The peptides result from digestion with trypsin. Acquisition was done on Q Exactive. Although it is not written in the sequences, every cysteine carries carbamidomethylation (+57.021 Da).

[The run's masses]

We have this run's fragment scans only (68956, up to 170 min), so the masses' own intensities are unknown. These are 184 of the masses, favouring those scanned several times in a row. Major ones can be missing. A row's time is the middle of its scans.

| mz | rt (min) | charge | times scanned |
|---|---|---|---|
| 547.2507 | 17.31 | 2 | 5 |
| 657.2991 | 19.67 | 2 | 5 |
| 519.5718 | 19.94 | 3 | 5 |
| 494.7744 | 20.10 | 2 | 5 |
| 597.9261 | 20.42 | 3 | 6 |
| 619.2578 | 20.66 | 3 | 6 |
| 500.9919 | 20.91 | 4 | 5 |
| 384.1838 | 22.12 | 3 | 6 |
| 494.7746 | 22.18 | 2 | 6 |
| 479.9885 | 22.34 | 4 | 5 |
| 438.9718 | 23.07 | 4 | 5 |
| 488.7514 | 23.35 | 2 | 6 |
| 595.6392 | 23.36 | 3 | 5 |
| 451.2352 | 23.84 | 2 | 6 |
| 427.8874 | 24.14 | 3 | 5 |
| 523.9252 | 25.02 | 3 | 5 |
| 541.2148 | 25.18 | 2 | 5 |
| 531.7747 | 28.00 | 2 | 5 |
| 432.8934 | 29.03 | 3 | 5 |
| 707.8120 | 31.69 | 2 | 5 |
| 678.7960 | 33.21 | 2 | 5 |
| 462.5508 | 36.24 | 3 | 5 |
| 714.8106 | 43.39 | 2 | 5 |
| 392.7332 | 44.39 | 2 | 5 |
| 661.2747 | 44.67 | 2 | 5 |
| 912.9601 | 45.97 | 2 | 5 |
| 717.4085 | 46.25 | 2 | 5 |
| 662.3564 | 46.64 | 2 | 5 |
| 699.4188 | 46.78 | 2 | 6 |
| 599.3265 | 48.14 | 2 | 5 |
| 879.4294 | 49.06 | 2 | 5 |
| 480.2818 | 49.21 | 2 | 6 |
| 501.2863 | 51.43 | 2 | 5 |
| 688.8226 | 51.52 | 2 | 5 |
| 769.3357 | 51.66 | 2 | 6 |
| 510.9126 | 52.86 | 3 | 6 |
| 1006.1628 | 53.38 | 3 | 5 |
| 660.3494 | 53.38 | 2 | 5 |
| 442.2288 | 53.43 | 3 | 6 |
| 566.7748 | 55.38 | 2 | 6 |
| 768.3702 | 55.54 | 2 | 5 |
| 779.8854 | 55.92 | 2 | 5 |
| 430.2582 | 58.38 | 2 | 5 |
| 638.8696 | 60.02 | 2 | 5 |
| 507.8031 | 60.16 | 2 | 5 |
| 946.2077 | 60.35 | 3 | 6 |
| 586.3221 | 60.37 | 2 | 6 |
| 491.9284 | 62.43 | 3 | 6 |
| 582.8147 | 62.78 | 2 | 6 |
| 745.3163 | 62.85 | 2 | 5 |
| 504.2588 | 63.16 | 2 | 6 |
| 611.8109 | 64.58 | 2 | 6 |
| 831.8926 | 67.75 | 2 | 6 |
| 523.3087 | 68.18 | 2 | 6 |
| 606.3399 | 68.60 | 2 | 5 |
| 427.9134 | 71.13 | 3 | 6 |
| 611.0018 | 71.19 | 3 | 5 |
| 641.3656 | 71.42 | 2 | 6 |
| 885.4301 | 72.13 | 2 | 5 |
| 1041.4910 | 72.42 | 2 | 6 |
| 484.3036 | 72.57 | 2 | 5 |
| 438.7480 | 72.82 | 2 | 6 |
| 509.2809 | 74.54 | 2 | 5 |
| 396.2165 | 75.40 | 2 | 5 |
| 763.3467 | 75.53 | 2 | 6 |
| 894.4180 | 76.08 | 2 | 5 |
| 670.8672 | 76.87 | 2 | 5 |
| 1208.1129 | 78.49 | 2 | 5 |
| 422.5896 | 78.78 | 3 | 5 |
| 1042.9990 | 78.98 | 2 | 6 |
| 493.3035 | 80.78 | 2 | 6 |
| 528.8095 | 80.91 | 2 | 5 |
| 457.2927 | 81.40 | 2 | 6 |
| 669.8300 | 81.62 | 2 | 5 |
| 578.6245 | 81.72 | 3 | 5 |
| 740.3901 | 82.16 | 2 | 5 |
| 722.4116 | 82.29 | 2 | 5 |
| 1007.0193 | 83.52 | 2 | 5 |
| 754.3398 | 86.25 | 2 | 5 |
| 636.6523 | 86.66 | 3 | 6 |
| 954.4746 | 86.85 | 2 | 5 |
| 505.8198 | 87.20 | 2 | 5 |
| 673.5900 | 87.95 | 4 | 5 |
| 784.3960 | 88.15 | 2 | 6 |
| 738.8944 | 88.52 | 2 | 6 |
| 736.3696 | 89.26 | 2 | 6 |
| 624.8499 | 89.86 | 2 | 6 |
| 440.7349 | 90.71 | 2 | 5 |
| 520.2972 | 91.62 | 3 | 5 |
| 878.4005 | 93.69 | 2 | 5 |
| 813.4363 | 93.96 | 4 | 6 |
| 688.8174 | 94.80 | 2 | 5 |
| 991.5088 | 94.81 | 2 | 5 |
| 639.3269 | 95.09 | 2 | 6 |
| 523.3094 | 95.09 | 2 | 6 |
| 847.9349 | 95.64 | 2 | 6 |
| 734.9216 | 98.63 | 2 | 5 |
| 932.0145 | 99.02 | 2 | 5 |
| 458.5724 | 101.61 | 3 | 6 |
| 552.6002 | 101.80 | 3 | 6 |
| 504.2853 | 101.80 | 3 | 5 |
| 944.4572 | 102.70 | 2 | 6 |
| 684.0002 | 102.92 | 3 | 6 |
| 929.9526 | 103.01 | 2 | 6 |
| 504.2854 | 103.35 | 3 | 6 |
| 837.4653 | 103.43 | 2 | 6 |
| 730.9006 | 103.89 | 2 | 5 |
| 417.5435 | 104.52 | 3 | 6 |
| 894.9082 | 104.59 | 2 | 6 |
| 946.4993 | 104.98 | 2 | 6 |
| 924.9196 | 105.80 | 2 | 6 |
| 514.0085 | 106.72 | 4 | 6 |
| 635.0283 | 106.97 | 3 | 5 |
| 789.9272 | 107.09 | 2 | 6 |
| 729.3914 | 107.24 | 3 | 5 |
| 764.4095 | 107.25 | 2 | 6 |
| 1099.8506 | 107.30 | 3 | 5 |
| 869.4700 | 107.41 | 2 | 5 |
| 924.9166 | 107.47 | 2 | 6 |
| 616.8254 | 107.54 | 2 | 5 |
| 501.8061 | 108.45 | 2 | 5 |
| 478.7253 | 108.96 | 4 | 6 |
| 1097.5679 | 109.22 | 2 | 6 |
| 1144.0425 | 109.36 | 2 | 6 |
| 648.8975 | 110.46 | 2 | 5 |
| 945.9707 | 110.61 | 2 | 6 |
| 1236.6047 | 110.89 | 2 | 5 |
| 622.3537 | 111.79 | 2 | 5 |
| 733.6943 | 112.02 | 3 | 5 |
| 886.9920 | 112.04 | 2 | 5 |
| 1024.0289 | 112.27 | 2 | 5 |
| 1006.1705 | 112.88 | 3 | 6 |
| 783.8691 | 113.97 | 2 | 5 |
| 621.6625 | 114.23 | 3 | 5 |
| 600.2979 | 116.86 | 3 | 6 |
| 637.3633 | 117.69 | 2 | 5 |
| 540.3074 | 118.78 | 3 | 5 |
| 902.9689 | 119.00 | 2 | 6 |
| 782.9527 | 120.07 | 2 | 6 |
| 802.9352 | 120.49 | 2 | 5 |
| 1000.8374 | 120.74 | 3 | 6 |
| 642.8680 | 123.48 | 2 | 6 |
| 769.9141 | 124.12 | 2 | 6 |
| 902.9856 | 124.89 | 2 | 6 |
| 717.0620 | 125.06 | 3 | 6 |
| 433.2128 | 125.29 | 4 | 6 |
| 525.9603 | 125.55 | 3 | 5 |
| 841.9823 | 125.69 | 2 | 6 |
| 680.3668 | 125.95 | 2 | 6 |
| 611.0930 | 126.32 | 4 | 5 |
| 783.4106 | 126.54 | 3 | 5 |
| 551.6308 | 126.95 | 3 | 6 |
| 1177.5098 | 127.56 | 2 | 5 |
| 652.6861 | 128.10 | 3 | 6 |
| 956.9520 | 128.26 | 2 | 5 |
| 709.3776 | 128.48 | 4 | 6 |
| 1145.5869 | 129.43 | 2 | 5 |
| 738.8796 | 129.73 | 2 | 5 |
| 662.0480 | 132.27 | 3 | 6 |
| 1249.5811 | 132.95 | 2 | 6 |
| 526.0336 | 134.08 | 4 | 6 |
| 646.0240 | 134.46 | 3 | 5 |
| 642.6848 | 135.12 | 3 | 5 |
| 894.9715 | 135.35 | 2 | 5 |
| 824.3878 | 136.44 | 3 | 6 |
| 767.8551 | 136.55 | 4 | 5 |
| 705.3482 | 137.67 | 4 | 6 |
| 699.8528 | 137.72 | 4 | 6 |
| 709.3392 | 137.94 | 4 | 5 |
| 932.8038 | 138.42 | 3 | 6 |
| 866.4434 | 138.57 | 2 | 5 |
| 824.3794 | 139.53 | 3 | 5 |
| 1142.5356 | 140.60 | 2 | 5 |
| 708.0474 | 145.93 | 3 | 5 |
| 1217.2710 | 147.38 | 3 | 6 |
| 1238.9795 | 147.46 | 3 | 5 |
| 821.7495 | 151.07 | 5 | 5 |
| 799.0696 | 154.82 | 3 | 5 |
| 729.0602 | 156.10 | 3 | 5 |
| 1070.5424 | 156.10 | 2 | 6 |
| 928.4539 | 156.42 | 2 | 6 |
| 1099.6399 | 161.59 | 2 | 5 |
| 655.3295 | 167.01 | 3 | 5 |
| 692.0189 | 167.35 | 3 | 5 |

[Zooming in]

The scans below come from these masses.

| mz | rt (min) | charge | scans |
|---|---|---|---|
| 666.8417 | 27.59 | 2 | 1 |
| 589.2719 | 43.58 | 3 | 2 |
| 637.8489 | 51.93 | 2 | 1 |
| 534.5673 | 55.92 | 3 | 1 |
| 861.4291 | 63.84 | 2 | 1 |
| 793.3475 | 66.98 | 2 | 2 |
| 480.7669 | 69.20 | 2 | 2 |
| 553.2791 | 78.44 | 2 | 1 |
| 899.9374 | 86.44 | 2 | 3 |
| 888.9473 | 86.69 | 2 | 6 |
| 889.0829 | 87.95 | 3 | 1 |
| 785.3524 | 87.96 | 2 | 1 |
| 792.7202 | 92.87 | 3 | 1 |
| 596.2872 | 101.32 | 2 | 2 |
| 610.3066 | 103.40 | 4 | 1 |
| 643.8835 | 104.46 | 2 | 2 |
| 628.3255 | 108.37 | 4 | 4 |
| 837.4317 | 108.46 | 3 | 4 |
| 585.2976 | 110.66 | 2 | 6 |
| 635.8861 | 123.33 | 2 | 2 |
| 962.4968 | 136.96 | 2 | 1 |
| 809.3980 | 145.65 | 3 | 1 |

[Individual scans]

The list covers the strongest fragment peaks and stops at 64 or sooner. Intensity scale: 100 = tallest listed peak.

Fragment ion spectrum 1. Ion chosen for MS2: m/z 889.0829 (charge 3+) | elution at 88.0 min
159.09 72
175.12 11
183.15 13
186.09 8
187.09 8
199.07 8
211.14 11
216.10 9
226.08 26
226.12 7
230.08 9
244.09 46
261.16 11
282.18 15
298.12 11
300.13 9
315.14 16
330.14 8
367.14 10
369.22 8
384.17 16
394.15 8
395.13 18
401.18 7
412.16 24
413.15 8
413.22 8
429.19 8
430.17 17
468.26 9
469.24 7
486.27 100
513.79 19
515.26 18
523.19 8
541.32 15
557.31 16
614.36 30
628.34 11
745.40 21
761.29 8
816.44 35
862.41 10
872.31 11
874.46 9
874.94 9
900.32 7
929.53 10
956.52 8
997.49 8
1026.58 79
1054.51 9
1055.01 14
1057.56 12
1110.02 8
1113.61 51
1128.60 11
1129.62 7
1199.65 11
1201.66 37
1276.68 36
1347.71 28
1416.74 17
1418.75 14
Ions assigned: none made
Shortlist: unknown

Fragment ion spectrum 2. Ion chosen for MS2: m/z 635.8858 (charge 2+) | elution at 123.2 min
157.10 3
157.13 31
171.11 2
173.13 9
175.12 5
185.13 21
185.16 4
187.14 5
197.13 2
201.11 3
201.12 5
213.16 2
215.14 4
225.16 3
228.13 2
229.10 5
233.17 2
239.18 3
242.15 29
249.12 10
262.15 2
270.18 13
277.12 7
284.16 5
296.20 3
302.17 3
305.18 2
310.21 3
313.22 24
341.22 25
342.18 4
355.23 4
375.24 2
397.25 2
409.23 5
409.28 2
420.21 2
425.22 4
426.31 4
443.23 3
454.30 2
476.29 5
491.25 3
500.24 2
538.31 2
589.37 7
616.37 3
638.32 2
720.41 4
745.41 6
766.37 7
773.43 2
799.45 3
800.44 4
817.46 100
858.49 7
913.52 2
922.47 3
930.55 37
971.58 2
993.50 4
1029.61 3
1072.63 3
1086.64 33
Ions assigned: GV internal = 157.10, a(2) = 157.13, LG internal = 171.11, IS-28 internal = 173.13, y(1) = 175.12, b(2) = 185.13, VL-28 internal = 185.16, LT-28 internal = 187.14, LT-18 internal = 197.13, PM-28 internal = 201.11, IS internal = 201.12, VL internal = 213.16, LT internal = 215.14, PM internal = 229.10, b(3) = 242.15, y(2) = 262.15, LGV internal = 270.18, TIS-18 internal = 284.16, TIS internal = 302.17, VLP internal = 310.21, a(4) = 313.22, b(4) = 341.22, LPM internal = 342.18, y(3) = 375.24, y(7)^2 = 409.23, a(5) = 426.31, PMLT internal = 443.23, b(5) = 454.30, y(4) = 476.29, y(5) = 589.37, y(6) = 720.41, y(7)-18 = 799.45, y(7)-17 = 800.44, y(7) = 817.46, y(8)-17 = 913.52, y(8) = 930.55, y(9) = 1029.61, y(10) = 1086.64
Shortlist:
- ALGVLPMLTISR | very high, 99%

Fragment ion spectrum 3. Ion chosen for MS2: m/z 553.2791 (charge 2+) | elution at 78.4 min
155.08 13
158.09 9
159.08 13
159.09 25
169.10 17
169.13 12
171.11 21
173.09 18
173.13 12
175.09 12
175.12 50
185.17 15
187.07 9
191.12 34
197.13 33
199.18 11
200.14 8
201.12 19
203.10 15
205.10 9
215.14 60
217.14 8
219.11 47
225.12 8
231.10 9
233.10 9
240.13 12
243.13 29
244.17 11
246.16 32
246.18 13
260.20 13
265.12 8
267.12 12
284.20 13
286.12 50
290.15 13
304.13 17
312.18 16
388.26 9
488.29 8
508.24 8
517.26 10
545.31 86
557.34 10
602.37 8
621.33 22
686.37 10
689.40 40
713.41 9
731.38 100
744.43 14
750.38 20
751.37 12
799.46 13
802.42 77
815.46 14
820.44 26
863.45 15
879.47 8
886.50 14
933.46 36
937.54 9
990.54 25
Ions assigned: b(2)-18 = 155.08, y(1)-17 = 158.09, imm W = 159.09, b(2) = 173.09, y(1) = 175.12, y(2) = 246.16, b(3)-18 = 286.12, b(3) = 304.13, y(4) = 488.29, y(5) = 545.31, y(6) = 731.38, y(7) = 802.42, y(8) = 933.46
Shortlist:
- ATMAWGLEAR | very high, 99%

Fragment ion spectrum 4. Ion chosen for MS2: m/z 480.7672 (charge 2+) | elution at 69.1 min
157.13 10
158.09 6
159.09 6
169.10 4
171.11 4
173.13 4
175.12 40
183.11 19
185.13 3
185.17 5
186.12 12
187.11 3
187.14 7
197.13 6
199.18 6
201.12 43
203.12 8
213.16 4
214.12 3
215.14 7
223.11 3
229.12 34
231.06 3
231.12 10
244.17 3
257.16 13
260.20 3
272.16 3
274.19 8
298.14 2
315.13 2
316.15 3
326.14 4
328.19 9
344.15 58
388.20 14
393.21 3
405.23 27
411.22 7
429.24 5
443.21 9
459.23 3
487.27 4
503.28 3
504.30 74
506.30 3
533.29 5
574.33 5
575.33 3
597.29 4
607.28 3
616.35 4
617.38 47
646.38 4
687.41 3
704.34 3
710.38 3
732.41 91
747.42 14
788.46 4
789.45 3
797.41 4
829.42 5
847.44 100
Ions assigned: y(1)-17 = 158.09, y(1) = 175.12, IV-28 internal = 185.17, a(2) = 201.12, VM-28 internal = 203.12, IV internal = 213.16, b(2) = 229.12, DD internal = 231.06, VM internal = 231.12, y(2)-17 = 257.16, y(2) = 274.19, a(3) = 316.15, b(3)-18 = 326.14, DIV internal = 328.19, b(3) = 344.15, y(3)-17 = 388.20, y(3) = 405.23, DDIV internal = 443.21, DIVM internal = 459.23, y(4)-17 = 487.27, y(4) = 504.30, y(5) = 617.38, y(6) = 732.41, y(7)-18 = 829.42, y(7) = 847.44
Shortlist:
- IDDIVMVR | very high, 99%

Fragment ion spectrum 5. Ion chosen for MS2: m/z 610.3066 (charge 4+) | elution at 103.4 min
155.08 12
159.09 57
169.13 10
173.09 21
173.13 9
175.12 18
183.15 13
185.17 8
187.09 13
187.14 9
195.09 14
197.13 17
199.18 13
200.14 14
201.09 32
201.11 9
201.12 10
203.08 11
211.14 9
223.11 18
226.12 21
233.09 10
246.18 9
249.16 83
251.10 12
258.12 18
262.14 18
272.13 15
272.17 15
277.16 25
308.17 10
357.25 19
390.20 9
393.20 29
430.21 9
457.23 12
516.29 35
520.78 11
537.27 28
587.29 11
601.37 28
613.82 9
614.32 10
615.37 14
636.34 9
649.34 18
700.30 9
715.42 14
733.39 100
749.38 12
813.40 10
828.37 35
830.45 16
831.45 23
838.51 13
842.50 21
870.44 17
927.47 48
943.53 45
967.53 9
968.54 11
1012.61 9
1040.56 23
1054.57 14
Ions assigned: imm W = 159.09, y(3)-17^2 = 187.09, b(3) = 226.12, y(2) = 262.14, AEA internal = 272.13, LGH internal = 308.17, y(3) = 390.20, y(9)^2 = 520.78, y(4) = 537.27, PVFQD internal = 587.29, y(10)^2 = 613.82, y(10)^2+i = 614.32, y(5) = 636.34, y(11)^2 = 649.34, y(6) = 733.39, y(13)^2 = 749.38, b(9) = 828.37, y(7) = 870.44, y(8) = 927.47, y(9) = 1040.56
Shortlist:
- AGPMNKGDGIAEAWLGHPVFQDK | very high, 99%

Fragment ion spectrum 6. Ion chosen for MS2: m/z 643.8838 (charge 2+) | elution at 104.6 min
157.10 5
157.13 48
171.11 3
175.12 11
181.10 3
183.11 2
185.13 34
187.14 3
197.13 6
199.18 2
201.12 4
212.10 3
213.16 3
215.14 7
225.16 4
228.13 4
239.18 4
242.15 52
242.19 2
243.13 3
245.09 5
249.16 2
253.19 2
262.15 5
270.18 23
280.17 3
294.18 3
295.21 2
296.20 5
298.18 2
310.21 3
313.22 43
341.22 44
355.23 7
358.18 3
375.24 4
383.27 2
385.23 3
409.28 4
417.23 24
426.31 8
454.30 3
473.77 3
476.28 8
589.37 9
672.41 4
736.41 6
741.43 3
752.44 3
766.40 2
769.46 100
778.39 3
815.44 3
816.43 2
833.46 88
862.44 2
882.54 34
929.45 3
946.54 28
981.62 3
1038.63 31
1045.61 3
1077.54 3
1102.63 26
Relative to scan 2, the neutral mass is about 16.00 Da heavier. Recurring here: that scan's b(3), b(4), b(5), y(1), y(2), y(3), y(4) and y(5). Shifted by that mass, divided by the ion's charge: scan 2's y(6) to 736.41, y(7) to 833.46, y(7)^2 to 417.23, y(8) to 946.54, y(9) to 1045.61.
Ions assigned: GV internal = 157.10, a(2) = 157.13, LG internal = 171.11, y(1) = 175.12, IS-18 internal = 183.11, b(2) = 185.13, LT-28 internal = 187.14, LT-18 internal = 197.13, IS internal = 201.12, VL internal = 213.16, LT internal = 215.14, b(3) = 242.15, PM[Oxidation] internal = 245.09, y(2) = 262.15, LGV internal = 270.18, VLP internal = 310.21, a(4) = 313.22, b(4) = 341.22, y(3) = 375.24, LGVL internal = 383.27, y(7)-64^2 = 385.23, y(7)^2 = 417.23, a(5) = 426.31, b(5) = 454.30, y(8)^2 = 473.77, y(4) = 476.28, y(5) = 589.37, y(6)-64 = 672.41, y(6) = 736.41, y(7)-64 = 769.46, y(7)-17 = 816.43, y(7) = 833.46, y(8)-64 = 882.54, y(8) = 946.54, y(10)-64 = 1038.63, y(9) = 1045.61, y(10) = 1102.63
Shortlist:
- ALGVLPM[Oxidation]LTISR | very high, 99%

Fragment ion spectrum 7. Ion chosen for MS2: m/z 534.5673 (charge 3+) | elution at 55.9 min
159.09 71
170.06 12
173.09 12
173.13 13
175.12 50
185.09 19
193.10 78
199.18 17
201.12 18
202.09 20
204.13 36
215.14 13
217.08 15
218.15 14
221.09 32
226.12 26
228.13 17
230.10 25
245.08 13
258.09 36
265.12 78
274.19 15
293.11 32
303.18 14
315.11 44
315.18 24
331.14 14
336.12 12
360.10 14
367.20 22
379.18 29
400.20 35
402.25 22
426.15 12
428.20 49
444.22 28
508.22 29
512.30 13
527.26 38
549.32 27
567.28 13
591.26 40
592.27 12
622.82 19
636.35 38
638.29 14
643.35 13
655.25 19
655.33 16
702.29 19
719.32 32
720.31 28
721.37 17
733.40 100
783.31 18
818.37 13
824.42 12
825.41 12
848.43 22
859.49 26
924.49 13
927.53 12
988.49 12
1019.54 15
Ions assigned: y(1) = 175.12, a(2) = 265.12, b(2) = 293.11, y(3)-64 = 315.18, y(3) = 379.18, y(4)-64 = 444.22, y(4) = 508.22, y(5)-64 = 591.26, y(5) = 655.25, b(6)-18 = 702.29, y(6)-64 = 719.32, b(6) = 720.31, y(6) = 783.31, y(9)-64 = 988.49
Shortlist:
- YEPCGLVQM[Oxidation]EGM[Oxidation]R | very high, 99%

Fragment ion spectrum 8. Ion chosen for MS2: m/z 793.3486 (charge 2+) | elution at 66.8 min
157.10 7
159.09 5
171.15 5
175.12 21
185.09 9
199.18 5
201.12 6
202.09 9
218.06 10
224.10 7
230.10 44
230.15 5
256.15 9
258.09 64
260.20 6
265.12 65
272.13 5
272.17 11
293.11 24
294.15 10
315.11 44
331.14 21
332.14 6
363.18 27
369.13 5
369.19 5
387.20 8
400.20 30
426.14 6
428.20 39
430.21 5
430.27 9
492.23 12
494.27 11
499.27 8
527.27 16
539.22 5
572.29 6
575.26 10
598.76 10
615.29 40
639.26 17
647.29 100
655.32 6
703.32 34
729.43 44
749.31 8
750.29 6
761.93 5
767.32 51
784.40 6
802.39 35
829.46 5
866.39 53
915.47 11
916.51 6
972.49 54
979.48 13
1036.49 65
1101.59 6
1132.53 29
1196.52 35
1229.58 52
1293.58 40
Against scan 7, this peptide measures about 16.00 Da lighter. Recurring here: scan 7's b(2) and y(1). Moved by the same mass: scan 7's y(3) to 363.18, y(4) to 492.23, y(5) to 639.26, y(6) to 767.32.
Ions assigned: y(1) = 175.12, CG internal = 218.06, PC-28 internal = 230.10, PC internal = 258.09, a(2) = 265.12, b(2) = 293.11, PCG internal = 315.11, CGL internal = 331.14, y(3) = 363.18, PCGL internal = 428.20, CGLV internal = 430.21, y(4) = 492.23, PCGLV internal = 527.27, y(5)-64 = 575.26, y(10)^2 = 598.76, y(11)-64^2 = 615.29, y(5) = 639.26, y(11)^2 = 647.29, PCGLVQ internal = 655.32, y(6)-64 = 703.32, y(6)-18 = 749.31, y(6)-17 = 750.29, y(6) = 767.32, y(7)-64 = 802.39, y(7) = 866.39, y(8)-64 = 915.47, y(9)-64 = 972.49, y(8) = 979.48, y(9) = 1036.49, y(10)-64 = 1132.53, y(10) = 1196.52, y(11)-64 = 1229.58, y(11) = 1293.58
Shortlist:
- YEPCGLVQM[Oxidation]EGMR | very high, 99%

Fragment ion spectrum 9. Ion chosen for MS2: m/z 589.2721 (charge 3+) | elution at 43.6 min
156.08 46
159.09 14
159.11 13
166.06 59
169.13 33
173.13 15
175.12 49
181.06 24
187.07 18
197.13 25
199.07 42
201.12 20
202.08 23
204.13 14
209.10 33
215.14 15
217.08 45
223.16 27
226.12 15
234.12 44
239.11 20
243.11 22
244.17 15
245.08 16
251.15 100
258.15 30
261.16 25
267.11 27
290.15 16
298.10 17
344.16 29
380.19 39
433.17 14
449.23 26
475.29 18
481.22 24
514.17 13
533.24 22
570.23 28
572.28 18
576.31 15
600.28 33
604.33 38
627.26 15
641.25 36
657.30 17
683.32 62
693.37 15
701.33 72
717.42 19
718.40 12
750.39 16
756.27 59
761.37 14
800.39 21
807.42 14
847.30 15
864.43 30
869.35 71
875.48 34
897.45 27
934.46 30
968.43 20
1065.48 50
Ions assigned: none made
Shortlist: no peptide assigned

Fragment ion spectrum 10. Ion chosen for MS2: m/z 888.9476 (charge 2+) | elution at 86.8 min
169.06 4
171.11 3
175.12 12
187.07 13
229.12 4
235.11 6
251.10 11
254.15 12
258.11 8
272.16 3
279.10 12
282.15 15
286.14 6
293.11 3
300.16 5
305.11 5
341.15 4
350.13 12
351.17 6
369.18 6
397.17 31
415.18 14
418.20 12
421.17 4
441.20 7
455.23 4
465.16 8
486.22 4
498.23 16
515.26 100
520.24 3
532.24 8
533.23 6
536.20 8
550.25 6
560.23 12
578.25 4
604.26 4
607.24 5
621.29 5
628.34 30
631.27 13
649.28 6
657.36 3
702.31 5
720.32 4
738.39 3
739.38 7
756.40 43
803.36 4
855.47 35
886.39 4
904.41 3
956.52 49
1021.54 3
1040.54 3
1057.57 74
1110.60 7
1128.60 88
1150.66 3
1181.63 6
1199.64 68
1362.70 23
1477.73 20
Ions assigned: b(2)-18 = 169.06, GL internal = 171.11, y(1) = 175.12, b(2) = 187.07, LD internal = 229.12, YA internal = 235.11, DY-28 internal = 251.10, a(3) = 272.16, DY internal = 279.10, b(3)-18 = 282.15, GLD internal = 286.14, b(3) = 300.16, PGGE internal = 341.15, DYA internal = 350.13, b(4)-18 = 397.17, b(4) = 415.18, y(4) = 418.20, y(5)-17 = 498.23, y(5) = 515.26, a(5) = 550.25, b(5)-18 = 560.23, b(5) = 578.25, a(6) = 621.29, y(6) = 628.34, b(6)-18 = 631.27, b(6) = 649.28, b(7)-18 = 702.31, b(7) = 720.32, y(7)-18 = 738.39, y(7) = 756.40, b(8)-18 = 803.36, y(8) = 855.47, b(9)-18 = 904.41, y(9) = 956.52, y(10)-17 = 1040.54, y(10) = 1057.57, y(11)-18 = 1110.60, y(11) = 1128.60, y(12)-18 = 1181.63, y(12) = 1199.64, y(13) = 1362.70, y(14) = 1477.73
Shortlist:
- EGLDYAATTVQLPGGER | very high, 98%

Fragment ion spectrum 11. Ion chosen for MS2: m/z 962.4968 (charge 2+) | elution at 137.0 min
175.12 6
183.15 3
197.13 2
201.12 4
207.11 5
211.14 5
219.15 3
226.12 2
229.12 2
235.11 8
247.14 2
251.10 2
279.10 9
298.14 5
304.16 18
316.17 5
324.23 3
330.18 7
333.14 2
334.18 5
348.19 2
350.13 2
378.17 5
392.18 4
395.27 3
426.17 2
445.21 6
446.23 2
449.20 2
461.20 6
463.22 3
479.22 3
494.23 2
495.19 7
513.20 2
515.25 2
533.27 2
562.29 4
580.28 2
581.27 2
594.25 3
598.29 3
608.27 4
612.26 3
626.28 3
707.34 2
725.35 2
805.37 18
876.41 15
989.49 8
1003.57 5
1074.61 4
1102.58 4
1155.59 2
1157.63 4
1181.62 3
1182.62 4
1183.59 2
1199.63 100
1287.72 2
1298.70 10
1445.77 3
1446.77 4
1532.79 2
Ions assigned: y(1) = 175.12, PL-28 internal = 183.15, VP internal = 197.13, LS internal = 201.12, SF-28 internal = 207.11, PL internal = 211.14, FV-28 internal = 219.15, DL internal = 229.12, SF internal = 235.11, FV internal = 247.14, a(2) = 251.10, b(2) = 279.10, y(2) = 304.16, SFV-18 internal = 316.17, PLL internal = 324.23, LSF-18 internal = 330.18, SFV internal = 334.18, LSF internal = 348.19, b(3) = 392.18, PLLA internal = 395.27, b(4)-18 = 461.20, DLSF internal = 463.22, b(4) = 479.22, a(5) = 598.29, b(5)-18 = 608.27, b(5) = 626.28, b(6)-18 = 707.34, b(6) = 725.35, y(7) = 805.37, y(8) = 876.41, y(9) = 989.49, y(10) = 1102.58, y(11)-18 = 1181.62, y(11) = 1199.63, y(12) = 1298.70, y(13) = 1445.77, y(13)+i = 1446.77, y(14) = 1532.79
Shortlist:
- YDLSFVPLLAPTSTDER | very high, 99%

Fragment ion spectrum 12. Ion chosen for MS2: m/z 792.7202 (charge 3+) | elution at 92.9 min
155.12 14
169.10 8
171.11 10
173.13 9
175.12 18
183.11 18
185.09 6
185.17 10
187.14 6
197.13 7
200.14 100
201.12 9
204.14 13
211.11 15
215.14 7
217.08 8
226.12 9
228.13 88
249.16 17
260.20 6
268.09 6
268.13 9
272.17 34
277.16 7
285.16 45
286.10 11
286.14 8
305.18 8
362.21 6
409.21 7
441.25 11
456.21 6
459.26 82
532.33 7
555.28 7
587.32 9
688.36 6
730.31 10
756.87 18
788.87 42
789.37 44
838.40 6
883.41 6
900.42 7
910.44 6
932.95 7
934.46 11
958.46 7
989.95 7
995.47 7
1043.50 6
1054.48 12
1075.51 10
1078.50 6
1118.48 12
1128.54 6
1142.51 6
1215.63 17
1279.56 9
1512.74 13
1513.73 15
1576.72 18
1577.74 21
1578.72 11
Ions assigned: AP internal = 169.10, LG internal = 171.11, SL-28 internal = 173.13, SL-18 internal = 183.11, PS internal = 185.09, VP internal = 197.13, a(2) = 200.14, SL internal = 201.12, y(2) = 204.14, b(2)-17 = 211.11, DT internal = 217.08, GAP internal = 226.12, b(2) = 228.13, b(3)-17 = 268.13, b(3) = 285.16, GLD internal = 286.14, y(3) = 305.18, y(4) = 362.21, y(5)-18 = 441.25, y(5) = 459.26, y(7) = 587.32, y(8) = 688.36, y(15)-64^2 = 756.87, y(15)^2 = 788.87, y(15)^2+i = 789.37, y(16)^2 = 838.40, y(19)^2 = 989.95, y(10) = 995.47, b(21)-17^2 = 1078.50, y(11) = 1142.51, y(12) = 1279.56, y(15)-64 = 1512.74, y(15)-64+i = 1513.73, y(15) = 1576.72
Shortlist:
- NLGLDTSVPSLHM[Oxidation]CFTGAPGTGK | very high, 99%

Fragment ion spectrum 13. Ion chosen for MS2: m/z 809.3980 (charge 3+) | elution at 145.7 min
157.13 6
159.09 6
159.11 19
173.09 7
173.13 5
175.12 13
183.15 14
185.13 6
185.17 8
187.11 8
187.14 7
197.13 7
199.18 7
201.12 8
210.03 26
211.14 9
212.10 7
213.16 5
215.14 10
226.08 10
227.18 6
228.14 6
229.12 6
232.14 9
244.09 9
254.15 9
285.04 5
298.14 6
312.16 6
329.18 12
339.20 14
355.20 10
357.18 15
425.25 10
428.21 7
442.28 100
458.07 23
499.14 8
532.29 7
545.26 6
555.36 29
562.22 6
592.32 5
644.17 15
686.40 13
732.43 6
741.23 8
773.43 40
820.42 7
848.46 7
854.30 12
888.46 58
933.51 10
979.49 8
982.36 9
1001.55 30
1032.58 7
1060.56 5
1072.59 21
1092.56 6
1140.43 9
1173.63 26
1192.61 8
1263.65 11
Ions assigned: AI-28 internal = 157.13, SV-28 internal = 159.11, TA internal = 173.09, y(1) = 175.12, IP-28 internal = 183.15, AI internal = 185.13, SV internal = 187.11, IT-28 internal = 187.14, IT-18 internal = 197.13, ID-28 internal = 201.12, IP internal = 211.14, IT internal = 215.14, ID internal = 229.12, y(2) = 232.14, b(3)-17 = 298.14, y(4)-17 = 425.25, y(4) = 442.28, y(5) = 555.36, y(6) = 686.40, y(7) = 773.43, y(8) = 888.46, y(9) = 1001.55, y(10) = 1072.59, y(11) = 1173.63
Shortlist:
- QSVCEPMQTGITAIDSMIPIGR plus a sodium ion in place of a proton (+21.982 Da), site not determined | high, 90%

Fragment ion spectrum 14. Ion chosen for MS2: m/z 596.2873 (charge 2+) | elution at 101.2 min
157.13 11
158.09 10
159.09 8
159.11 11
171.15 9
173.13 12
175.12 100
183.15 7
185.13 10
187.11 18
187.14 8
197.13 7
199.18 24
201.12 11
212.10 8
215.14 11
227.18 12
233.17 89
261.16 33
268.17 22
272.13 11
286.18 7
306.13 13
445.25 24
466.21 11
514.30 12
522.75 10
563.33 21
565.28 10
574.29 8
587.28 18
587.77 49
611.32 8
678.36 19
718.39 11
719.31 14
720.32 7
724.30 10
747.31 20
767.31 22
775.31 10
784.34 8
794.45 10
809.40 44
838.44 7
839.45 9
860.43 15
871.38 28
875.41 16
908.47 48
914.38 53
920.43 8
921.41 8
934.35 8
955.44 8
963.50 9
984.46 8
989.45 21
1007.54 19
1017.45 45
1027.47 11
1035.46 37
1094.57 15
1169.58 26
Ions assigned: y(1)-17 = 158.09, y(1) = 175.12, a(2) = 233.17, b(2) = 261.16, y(2)-17 = 272.13, y(4) = 445.25, y(8)^2 = 466.21, y(9)^2 = 522.75, parent-18^2 = 587.28, parent-17^2 = 587.77, b(6) = 747.31, y(7)-17 = 767.31, y(7) = 784.34, y(8)-17 = 914.38, a(9) = 989.45, b(9) = 1017.45, y(9)-17 = 1027.47
Shortlist:
- FLFGMEGVNR plus a sodium ion in place of a proton (+21.982 Da), site not determined | high, 90%

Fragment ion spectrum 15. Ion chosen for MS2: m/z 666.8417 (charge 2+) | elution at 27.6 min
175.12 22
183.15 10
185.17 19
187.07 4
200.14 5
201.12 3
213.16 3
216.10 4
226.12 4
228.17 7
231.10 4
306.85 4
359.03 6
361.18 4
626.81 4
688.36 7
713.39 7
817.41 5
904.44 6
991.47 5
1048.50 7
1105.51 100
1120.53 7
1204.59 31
Ions assigned: y(1) = 175.12, GE internal = 187.07, b(2) = 228.17, y(3) = 361.18, y(6) = 688.36, y(7) = 817.41, y(8) = 904.44, y(9) = 991.47, y(10) = 1048.50, y(11) = 1105.51, y(12) = 1204.59
Shortlist:
- KVGGSSEVEVGER | very high, 99%

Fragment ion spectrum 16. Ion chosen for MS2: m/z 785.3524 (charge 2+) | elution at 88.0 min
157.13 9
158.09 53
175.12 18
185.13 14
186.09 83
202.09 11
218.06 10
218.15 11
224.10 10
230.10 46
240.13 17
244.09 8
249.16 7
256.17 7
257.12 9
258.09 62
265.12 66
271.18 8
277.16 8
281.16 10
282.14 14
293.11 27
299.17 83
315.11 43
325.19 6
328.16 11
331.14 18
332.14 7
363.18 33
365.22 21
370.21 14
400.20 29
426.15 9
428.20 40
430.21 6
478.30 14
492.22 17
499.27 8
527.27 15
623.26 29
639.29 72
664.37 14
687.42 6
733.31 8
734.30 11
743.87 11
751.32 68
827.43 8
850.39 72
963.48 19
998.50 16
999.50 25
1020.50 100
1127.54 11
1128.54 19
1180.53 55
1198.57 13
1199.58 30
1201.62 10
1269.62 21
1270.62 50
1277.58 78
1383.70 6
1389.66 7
Relative to scan 8, the neutral mass is about 15.99 Da lighter. Shared peaks include that scan's b(2), y(1), y(3) and y(4). Shifted by that mass: that scan's y(5) to 623.26, y(6) to 751.32, y(7) to 850.39, y(8) to 963.48, y(9) to 1020.50.
Ions assigned: y(1)-17 = 158.09, y(1) = 175.12, CG internal = 218.06, PC-28 internal = 230.10, PC internal = 258.09, a(2) = 265.12, b(2) = 293.11, PCG internal = 315.11, CGL internal = 331.14, y(3) = 363.18, PCGL internal = 428.20, y(4) = 492.22, PCGLV internal = 527.27, y(5) = 623.26, y(11)^2 = 639.29, y(6)-18 = 733.31, y(6)-17 = 734.30, y(6) = 751.32, y(7) = 850.39, y(8) = 963.48, y(9) = 1020.50, y(10) = 1180.53, y(11) = 1277.58
Shortlist:
- YEPCGLVQMEGMR | very high, 99%

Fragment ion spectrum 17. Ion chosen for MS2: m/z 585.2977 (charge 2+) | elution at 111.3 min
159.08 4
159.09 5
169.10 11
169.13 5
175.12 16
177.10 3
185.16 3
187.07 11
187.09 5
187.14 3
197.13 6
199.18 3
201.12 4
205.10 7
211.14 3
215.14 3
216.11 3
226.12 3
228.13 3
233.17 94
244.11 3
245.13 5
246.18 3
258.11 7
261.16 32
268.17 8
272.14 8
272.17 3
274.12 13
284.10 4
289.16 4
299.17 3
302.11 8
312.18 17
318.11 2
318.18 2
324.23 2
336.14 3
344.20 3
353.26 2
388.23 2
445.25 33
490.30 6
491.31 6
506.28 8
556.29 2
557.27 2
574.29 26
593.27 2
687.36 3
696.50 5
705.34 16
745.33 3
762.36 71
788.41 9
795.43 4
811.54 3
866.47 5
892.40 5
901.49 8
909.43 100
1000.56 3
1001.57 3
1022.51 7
Relative to scan 14, this peptide measures about 21.98 Da lighter. The peaks in common include scan 14's b(2), y(1) and y(4). Shifted by that mass: that scan's y(7) to 762.36.
Ions assigned: EG-28 internal = 159.08, y(1) = 175.12, FG-28 internal = 177.10, EG internal = 187.07, FG internal = 205.10, a(2) = 233.17, b(2) = 261.16, y(2)-17 = 272.14, y(2) = 289.16, GME internal = 318.11, LFG internal = 318.18, FGM internal = 336.14, y(3) = 388.23, y(4) = 445.25, y(5)-18 = 556.29, y(5)-17 = 557.27, y(5) = 574.29, y(6) = 705.34, y(7)-17 = 745.33, y(7) = 762.36, y(8)-17 = 892.40, y(8) = 909.43, y(9) = 1022.51
Shortlist:
- FLFGMEGVNR | very high, 99%

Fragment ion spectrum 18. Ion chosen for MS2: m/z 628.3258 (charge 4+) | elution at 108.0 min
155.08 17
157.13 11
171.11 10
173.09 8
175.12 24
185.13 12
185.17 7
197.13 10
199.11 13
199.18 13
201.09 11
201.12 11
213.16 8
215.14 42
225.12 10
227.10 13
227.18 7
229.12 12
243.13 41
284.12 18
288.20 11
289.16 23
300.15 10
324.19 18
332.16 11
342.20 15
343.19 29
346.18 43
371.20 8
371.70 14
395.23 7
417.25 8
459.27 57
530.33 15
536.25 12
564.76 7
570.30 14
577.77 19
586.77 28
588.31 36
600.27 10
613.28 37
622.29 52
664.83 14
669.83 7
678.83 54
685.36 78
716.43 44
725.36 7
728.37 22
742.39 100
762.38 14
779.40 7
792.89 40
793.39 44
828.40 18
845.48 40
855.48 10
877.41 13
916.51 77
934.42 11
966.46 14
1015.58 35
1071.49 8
Ions assigned: GP internal = 155.08, AI-28 internal = 157.13, IG internal = 171.11, TA internal = 173.09, y(1) = 175.12, AI internal = 185.13, IV-28 internal = 185.17, PE-28 internal = 199.11, EA internal = 201.09, DL-28 internal = 201.12, IV internal = 213.16, EL-28 internal = 215.14, EL-18 internal = 225.12, PE internal = 227.10, DL internal = 229.12, EL internal = 243.13, GPE internal = 284.12, y(2) = 289.16, VEA internal = 300.15, IVE-18 internal = 324.19, IVE internal = 342.20, y(6)^2 = 343.19, y(3) = 346.18, b(3) = 371.20, y(7)^2 = 371.70, y(4) = 459.27, b(9)^2 = 536.25, y(5)-18 = 570.30, b(10)-18^2 = 577.77, b(10)^2 = 586.77, y(5) = 588.31, b(11)-18^2 = 613.28, b(11)^2 = 622.29, b(12)-18^2 = 669.83, b(12)^2 = 678.83, y(6) = 685.36, y(7)-17 = 725.36, b(13)^2 = 728.37, y(7) = 742.39, b(6) = 762.38, b(22)^3 = 779.40, b(14)^2 = 792.89, b(14)^2+i = 793.39, b(15)^2 = 828.40, b(7) = 877.41, b(8) = 934.42, b(9) = 1071.49
Shortlist:
- RVDLYDDGHTAIVEAIGPELGNR | very high, 99%

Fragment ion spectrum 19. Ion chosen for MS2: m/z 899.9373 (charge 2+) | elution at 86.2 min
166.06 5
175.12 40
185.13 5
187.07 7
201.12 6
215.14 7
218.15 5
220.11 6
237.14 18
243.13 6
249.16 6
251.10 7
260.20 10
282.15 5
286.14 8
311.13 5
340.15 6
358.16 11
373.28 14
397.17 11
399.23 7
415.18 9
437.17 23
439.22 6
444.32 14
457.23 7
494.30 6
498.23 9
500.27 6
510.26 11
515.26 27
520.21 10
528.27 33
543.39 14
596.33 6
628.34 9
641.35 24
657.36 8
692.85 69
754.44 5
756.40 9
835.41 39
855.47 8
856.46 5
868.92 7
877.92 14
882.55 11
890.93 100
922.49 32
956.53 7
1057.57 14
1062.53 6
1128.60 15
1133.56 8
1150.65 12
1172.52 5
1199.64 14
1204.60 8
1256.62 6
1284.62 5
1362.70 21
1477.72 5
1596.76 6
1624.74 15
Ions assigned: y(1) = 175.12, b(2) = 187.07, TV internal = 201.12, b(3)-18 = 282.15, b(4) = 437.17, y(5)-17 = 498.23, y(5) = 515.26, y(6) = 628.34, y(7) = 756.40, y(16)^2 = 835.41, y(8) = 855.47, parent-18^2 = 890.93, y(10) = 1057.57, y(11) = 1128.60, y(12) = 1199.64, y(13) = 1362.70, a(16) = 1596.76, b(16) = 1624.74
Shortlist:
- EGIDYAATTVQLPGGER with a sodium ion in place of a proton (+21.982 Da); the site is not settled | high, 90%

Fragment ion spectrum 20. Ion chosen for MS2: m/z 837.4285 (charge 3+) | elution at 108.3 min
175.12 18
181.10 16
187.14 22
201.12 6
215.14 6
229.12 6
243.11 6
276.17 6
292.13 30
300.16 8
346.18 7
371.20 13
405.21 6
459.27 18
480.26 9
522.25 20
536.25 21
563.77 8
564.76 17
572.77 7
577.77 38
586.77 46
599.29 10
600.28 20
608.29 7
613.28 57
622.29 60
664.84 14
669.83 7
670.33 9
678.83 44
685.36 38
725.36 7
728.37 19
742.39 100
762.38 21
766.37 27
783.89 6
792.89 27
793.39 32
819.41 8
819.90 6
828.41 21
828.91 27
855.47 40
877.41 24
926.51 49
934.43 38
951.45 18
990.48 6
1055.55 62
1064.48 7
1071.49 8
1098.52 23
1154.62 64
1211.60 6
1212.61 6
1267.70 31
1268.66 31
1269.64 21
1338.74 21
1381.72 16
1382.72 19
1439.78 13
The same neutral mass as scan 18, in a different charge state and at about the same time. The peaks in common include that scan's b(13)^2, b(14)^2, b(15)^2, y(1), y(3), y(4), y(6) and y(7).
Ions assigned: y(1) = 175.12, DL-28 internal = 201.12, DL internal = 229.12, VEA internal = 300.16, y(3) = 346.18, b(3) = 371.20, y(4) = 459.27, b(9)^2 = 536.25, b(10)-18^2 = 577.77, b(10)^2 = 586.77, b(11)-18^2 = 613.28, b(11)^2 = 622.29, b(12)-18^2 = 669.83, b(12)-18^2+i = 670.33, b(12)^2 = 678.83, y(6) = 685.36, y(7)-17 = 725.36, b(13)^2 = 728.37, y(7) = 742.39, b(6) = 762.38, b(14)-18^2 = 783.89, b(14)^2 = 792.89, b(14)^2+i = 793.39, b(15)-18^2 = 819.41, b(15)-17^2 = 819.90, b(15)^2 = 828.41, b(15)^2+i = 828.91, y(8) = 855.47, b(7) = 877.41, y(9) = 926.51, b(8) = 934.43, y(10) = 1055.55, b(9) = 1071.49, y(11) = 1154.62, y(12) = 1267.70, y(13) = 1338.74, y(14) = 1439.78
Shortlist:
- RVDLYDDGHTAIVEAIGPELGNR | very high, 99%

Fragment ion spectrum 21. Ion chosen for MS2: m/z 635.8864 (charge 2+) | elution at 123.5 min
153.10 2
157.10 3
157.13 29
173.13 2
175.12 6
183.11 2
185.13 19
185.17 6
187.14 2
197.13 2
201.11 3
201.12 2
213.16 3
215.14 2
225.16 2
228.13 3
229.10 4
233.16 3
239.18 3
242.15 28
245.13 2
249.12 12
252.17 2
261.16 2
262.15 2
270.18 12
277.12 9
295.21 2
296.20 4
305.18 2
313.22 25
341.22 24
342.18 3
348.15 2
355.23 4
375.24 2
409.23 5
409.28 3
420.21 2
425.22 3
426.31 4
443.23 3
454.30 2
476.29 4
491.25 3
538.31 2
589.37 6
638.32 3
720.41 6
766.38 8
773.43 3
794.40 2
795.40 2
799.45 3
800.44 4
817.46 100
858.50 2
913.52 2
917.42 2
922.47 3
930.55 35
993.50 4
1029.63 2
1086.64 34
The same precursor as scan 2 and at about the same time. Recurring here: scan 2's y(1), y(2), y(5), y(6), y(7), y(7)^2, y(8) and y(10).
Ions assigned: GV internal = 157.10, a(2) = 157.13, IS-28 internal = 173.13, y(1) = 175.12, IS-18 internal = 183.11, b(2) = 185.13, VL-28 internal = 185.17, LT-28 internal = 187.14, LT-18 internal = 197.13, PM-28 internal = 201.11, IS internal = 201.12, VL internal = 213.16, LT internal = 215.14, PM internal = 229.10, b(3) = 242.15, y(2)-17 = 245.13, y(2) = 262.15, LGV internal = 270.18, a(4) = 313.22, b(4) = 341.22, LPM internal = 342.18, y(7)^2 = 409.23, a(5) = 426.31, PMLT internal = 443.23, b(5) = 454.30, y(5) = 589.37, y(6) = 720.41, y(7)-18 = 799.45, y(7)-17 = 800.44, y(7) = 817.46, y(8)-17 = 913.52, y(8) = 930.55, y(10) = 1086.64
Shortlist:
- ALGVLPMLTISR | very high, 99%

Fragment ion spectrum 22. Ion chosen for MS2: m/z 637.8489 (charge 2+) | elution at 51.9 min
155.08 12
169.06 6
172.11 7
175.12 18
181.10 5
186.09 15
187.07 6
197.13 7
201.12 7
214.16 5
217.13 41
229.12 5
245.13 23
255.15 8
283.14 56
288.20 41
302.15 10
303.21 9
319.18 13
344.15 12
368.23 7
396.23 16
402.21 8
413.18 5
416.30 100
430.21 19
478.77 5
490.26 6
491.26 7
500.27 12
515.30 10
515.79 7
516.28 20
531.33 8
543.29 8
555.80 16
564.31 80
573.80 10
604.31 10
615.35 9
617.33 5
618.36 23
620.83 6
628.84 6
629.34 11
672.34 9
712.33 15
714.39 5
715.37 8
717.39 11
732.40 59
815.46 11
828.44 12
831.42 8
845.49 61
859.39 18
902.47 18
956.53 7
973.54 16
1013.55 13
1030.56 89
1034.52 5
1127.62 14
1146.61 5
Ions assigned: PG internal = 155.08, GQ internal = 186.09, DL-28 internal = 201.12, a(2) = 217.13, DL internal = 229.12, b(2) = 245.13, PGQ internal = 283.14, b(3) = 302.15, y(2) = 303.21, PGQL internal = 396.23, a(4) = 402.21, b(4)-17 = 413.18, y(3) = 416.30, b(4) = 430.21, a(5) = 515.30, y(9)^2 = 515.79, y(4) = 531.33, b(5) = 543.29, y(10)-17^2 = 555.80, y(10)^2 = 564.31, y(5) = 618.36, parent-18^2 = 628.84, parent-17^2 = 629.34, y(6)-18 = 714.39, y(6)-17 = 715.37, y(6) = 732.40, y(7) = 845.49, b(8) = 859.39, y(8) = 973.54, y(9)-17 = 1013.55, y(9) = 1030.56, y(10) = 1127.62
Shortlist:
- FPGQLNSDLRK | very high, 99%

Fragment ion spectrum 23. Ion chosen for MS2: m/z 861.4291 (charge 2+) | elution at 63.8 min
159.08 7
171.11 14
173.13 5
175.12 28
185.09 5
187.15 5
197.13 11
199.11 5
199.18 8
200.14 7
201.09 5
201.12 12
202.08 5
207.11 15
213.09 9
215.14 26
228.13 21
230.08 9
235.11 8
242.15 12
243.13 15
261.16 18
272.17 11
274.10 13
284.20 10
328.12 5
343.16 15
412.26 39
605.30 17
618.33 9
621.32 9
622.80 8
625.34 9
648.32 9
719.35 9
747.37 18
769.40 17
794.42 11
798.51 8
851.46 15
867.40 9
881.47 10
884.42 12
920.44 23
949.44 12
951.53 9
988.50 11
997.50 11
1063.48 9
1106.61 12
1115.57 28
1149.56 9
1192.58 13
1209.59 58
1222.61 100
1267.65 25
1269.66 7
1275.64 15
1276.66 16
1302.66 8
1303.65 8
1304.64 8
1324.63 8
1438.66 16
Ions assigned: b(2) = 171.11, y(2) = 261.16, b(3) = 284.20, DPD internal = 328.12, IND internal = 343.16, y(11)^2 = 605.30, y(5) = 625.34, y(7) = 769.40, y(8)-17 = 867.40, y(8) = 884.42, y(9) = 997.50, y(11) = 1209.59, y(12) = 1324.63, y(13) = 1438.66
Shortlist:
- GLINDPDLDGSHNINK | very high, 99%

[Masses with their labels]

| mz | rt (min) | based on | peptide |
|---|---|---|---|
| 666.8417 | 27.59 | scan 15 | KVGGSSEVEVGER |
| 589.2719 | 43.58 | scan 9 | unknown |
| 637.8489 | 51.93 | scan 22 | FPGQLNSDLRK |
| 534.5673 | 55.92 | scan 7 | YEPCGLVQM[Oxidation]EGM[Oxidation]R |
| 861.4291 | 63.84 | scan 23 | GLINDPDLDGSHNINK |
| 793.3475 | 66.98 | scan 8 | YEPCGLVQM[Oxidation]EGMR |
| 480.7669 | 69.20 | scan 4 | IDDIVMVR |
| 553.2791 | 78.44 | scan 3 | ATMAWGLEAR |
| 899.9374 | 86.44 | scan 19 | EGIDYAATTVQLPGGER with a sodium ion in place of a proton (+21.982 Da) (unlocalised) |
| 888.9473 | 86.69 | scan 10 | EGLDYAATTVQLPGGER |
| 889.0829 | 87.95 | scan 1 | unknown |
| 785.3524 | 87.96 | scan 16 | YEPCGLVQMEGMR |
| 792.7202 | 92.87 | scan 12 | NLGLDTSVPSLHM[Oxidation]CFTGAPGTGK |
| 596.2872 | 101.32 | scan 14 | FLFGMEGVNR with a sodium ion in place of a proton (+21.982 Da) (unlocalised) |
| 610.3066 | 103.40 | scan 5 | AGPMNKGDGIAEAWLGHPVFQDK |
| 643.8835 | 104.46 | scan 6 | ALGVLPM[Oxidation]LTISR |
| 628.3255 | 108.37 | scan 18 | RVDLYDDGHTAIVEAIGPELGNR |
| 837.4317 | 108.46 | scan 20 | RVDLYDDGHTAIVEAIGPELGNR |
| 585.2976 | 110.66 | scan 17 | FLFGMEGVNR |
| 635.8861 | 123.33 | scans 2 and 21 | ALGVLPMLTISR |
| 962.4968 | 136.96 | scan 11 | YDLSFVPLLAPTSTDER |
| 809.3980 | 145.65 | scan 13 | QSVCEPMQTGITAIDSMIPIGR with a sodium ion in place of a proton (+21.982 Da); the site is not settled |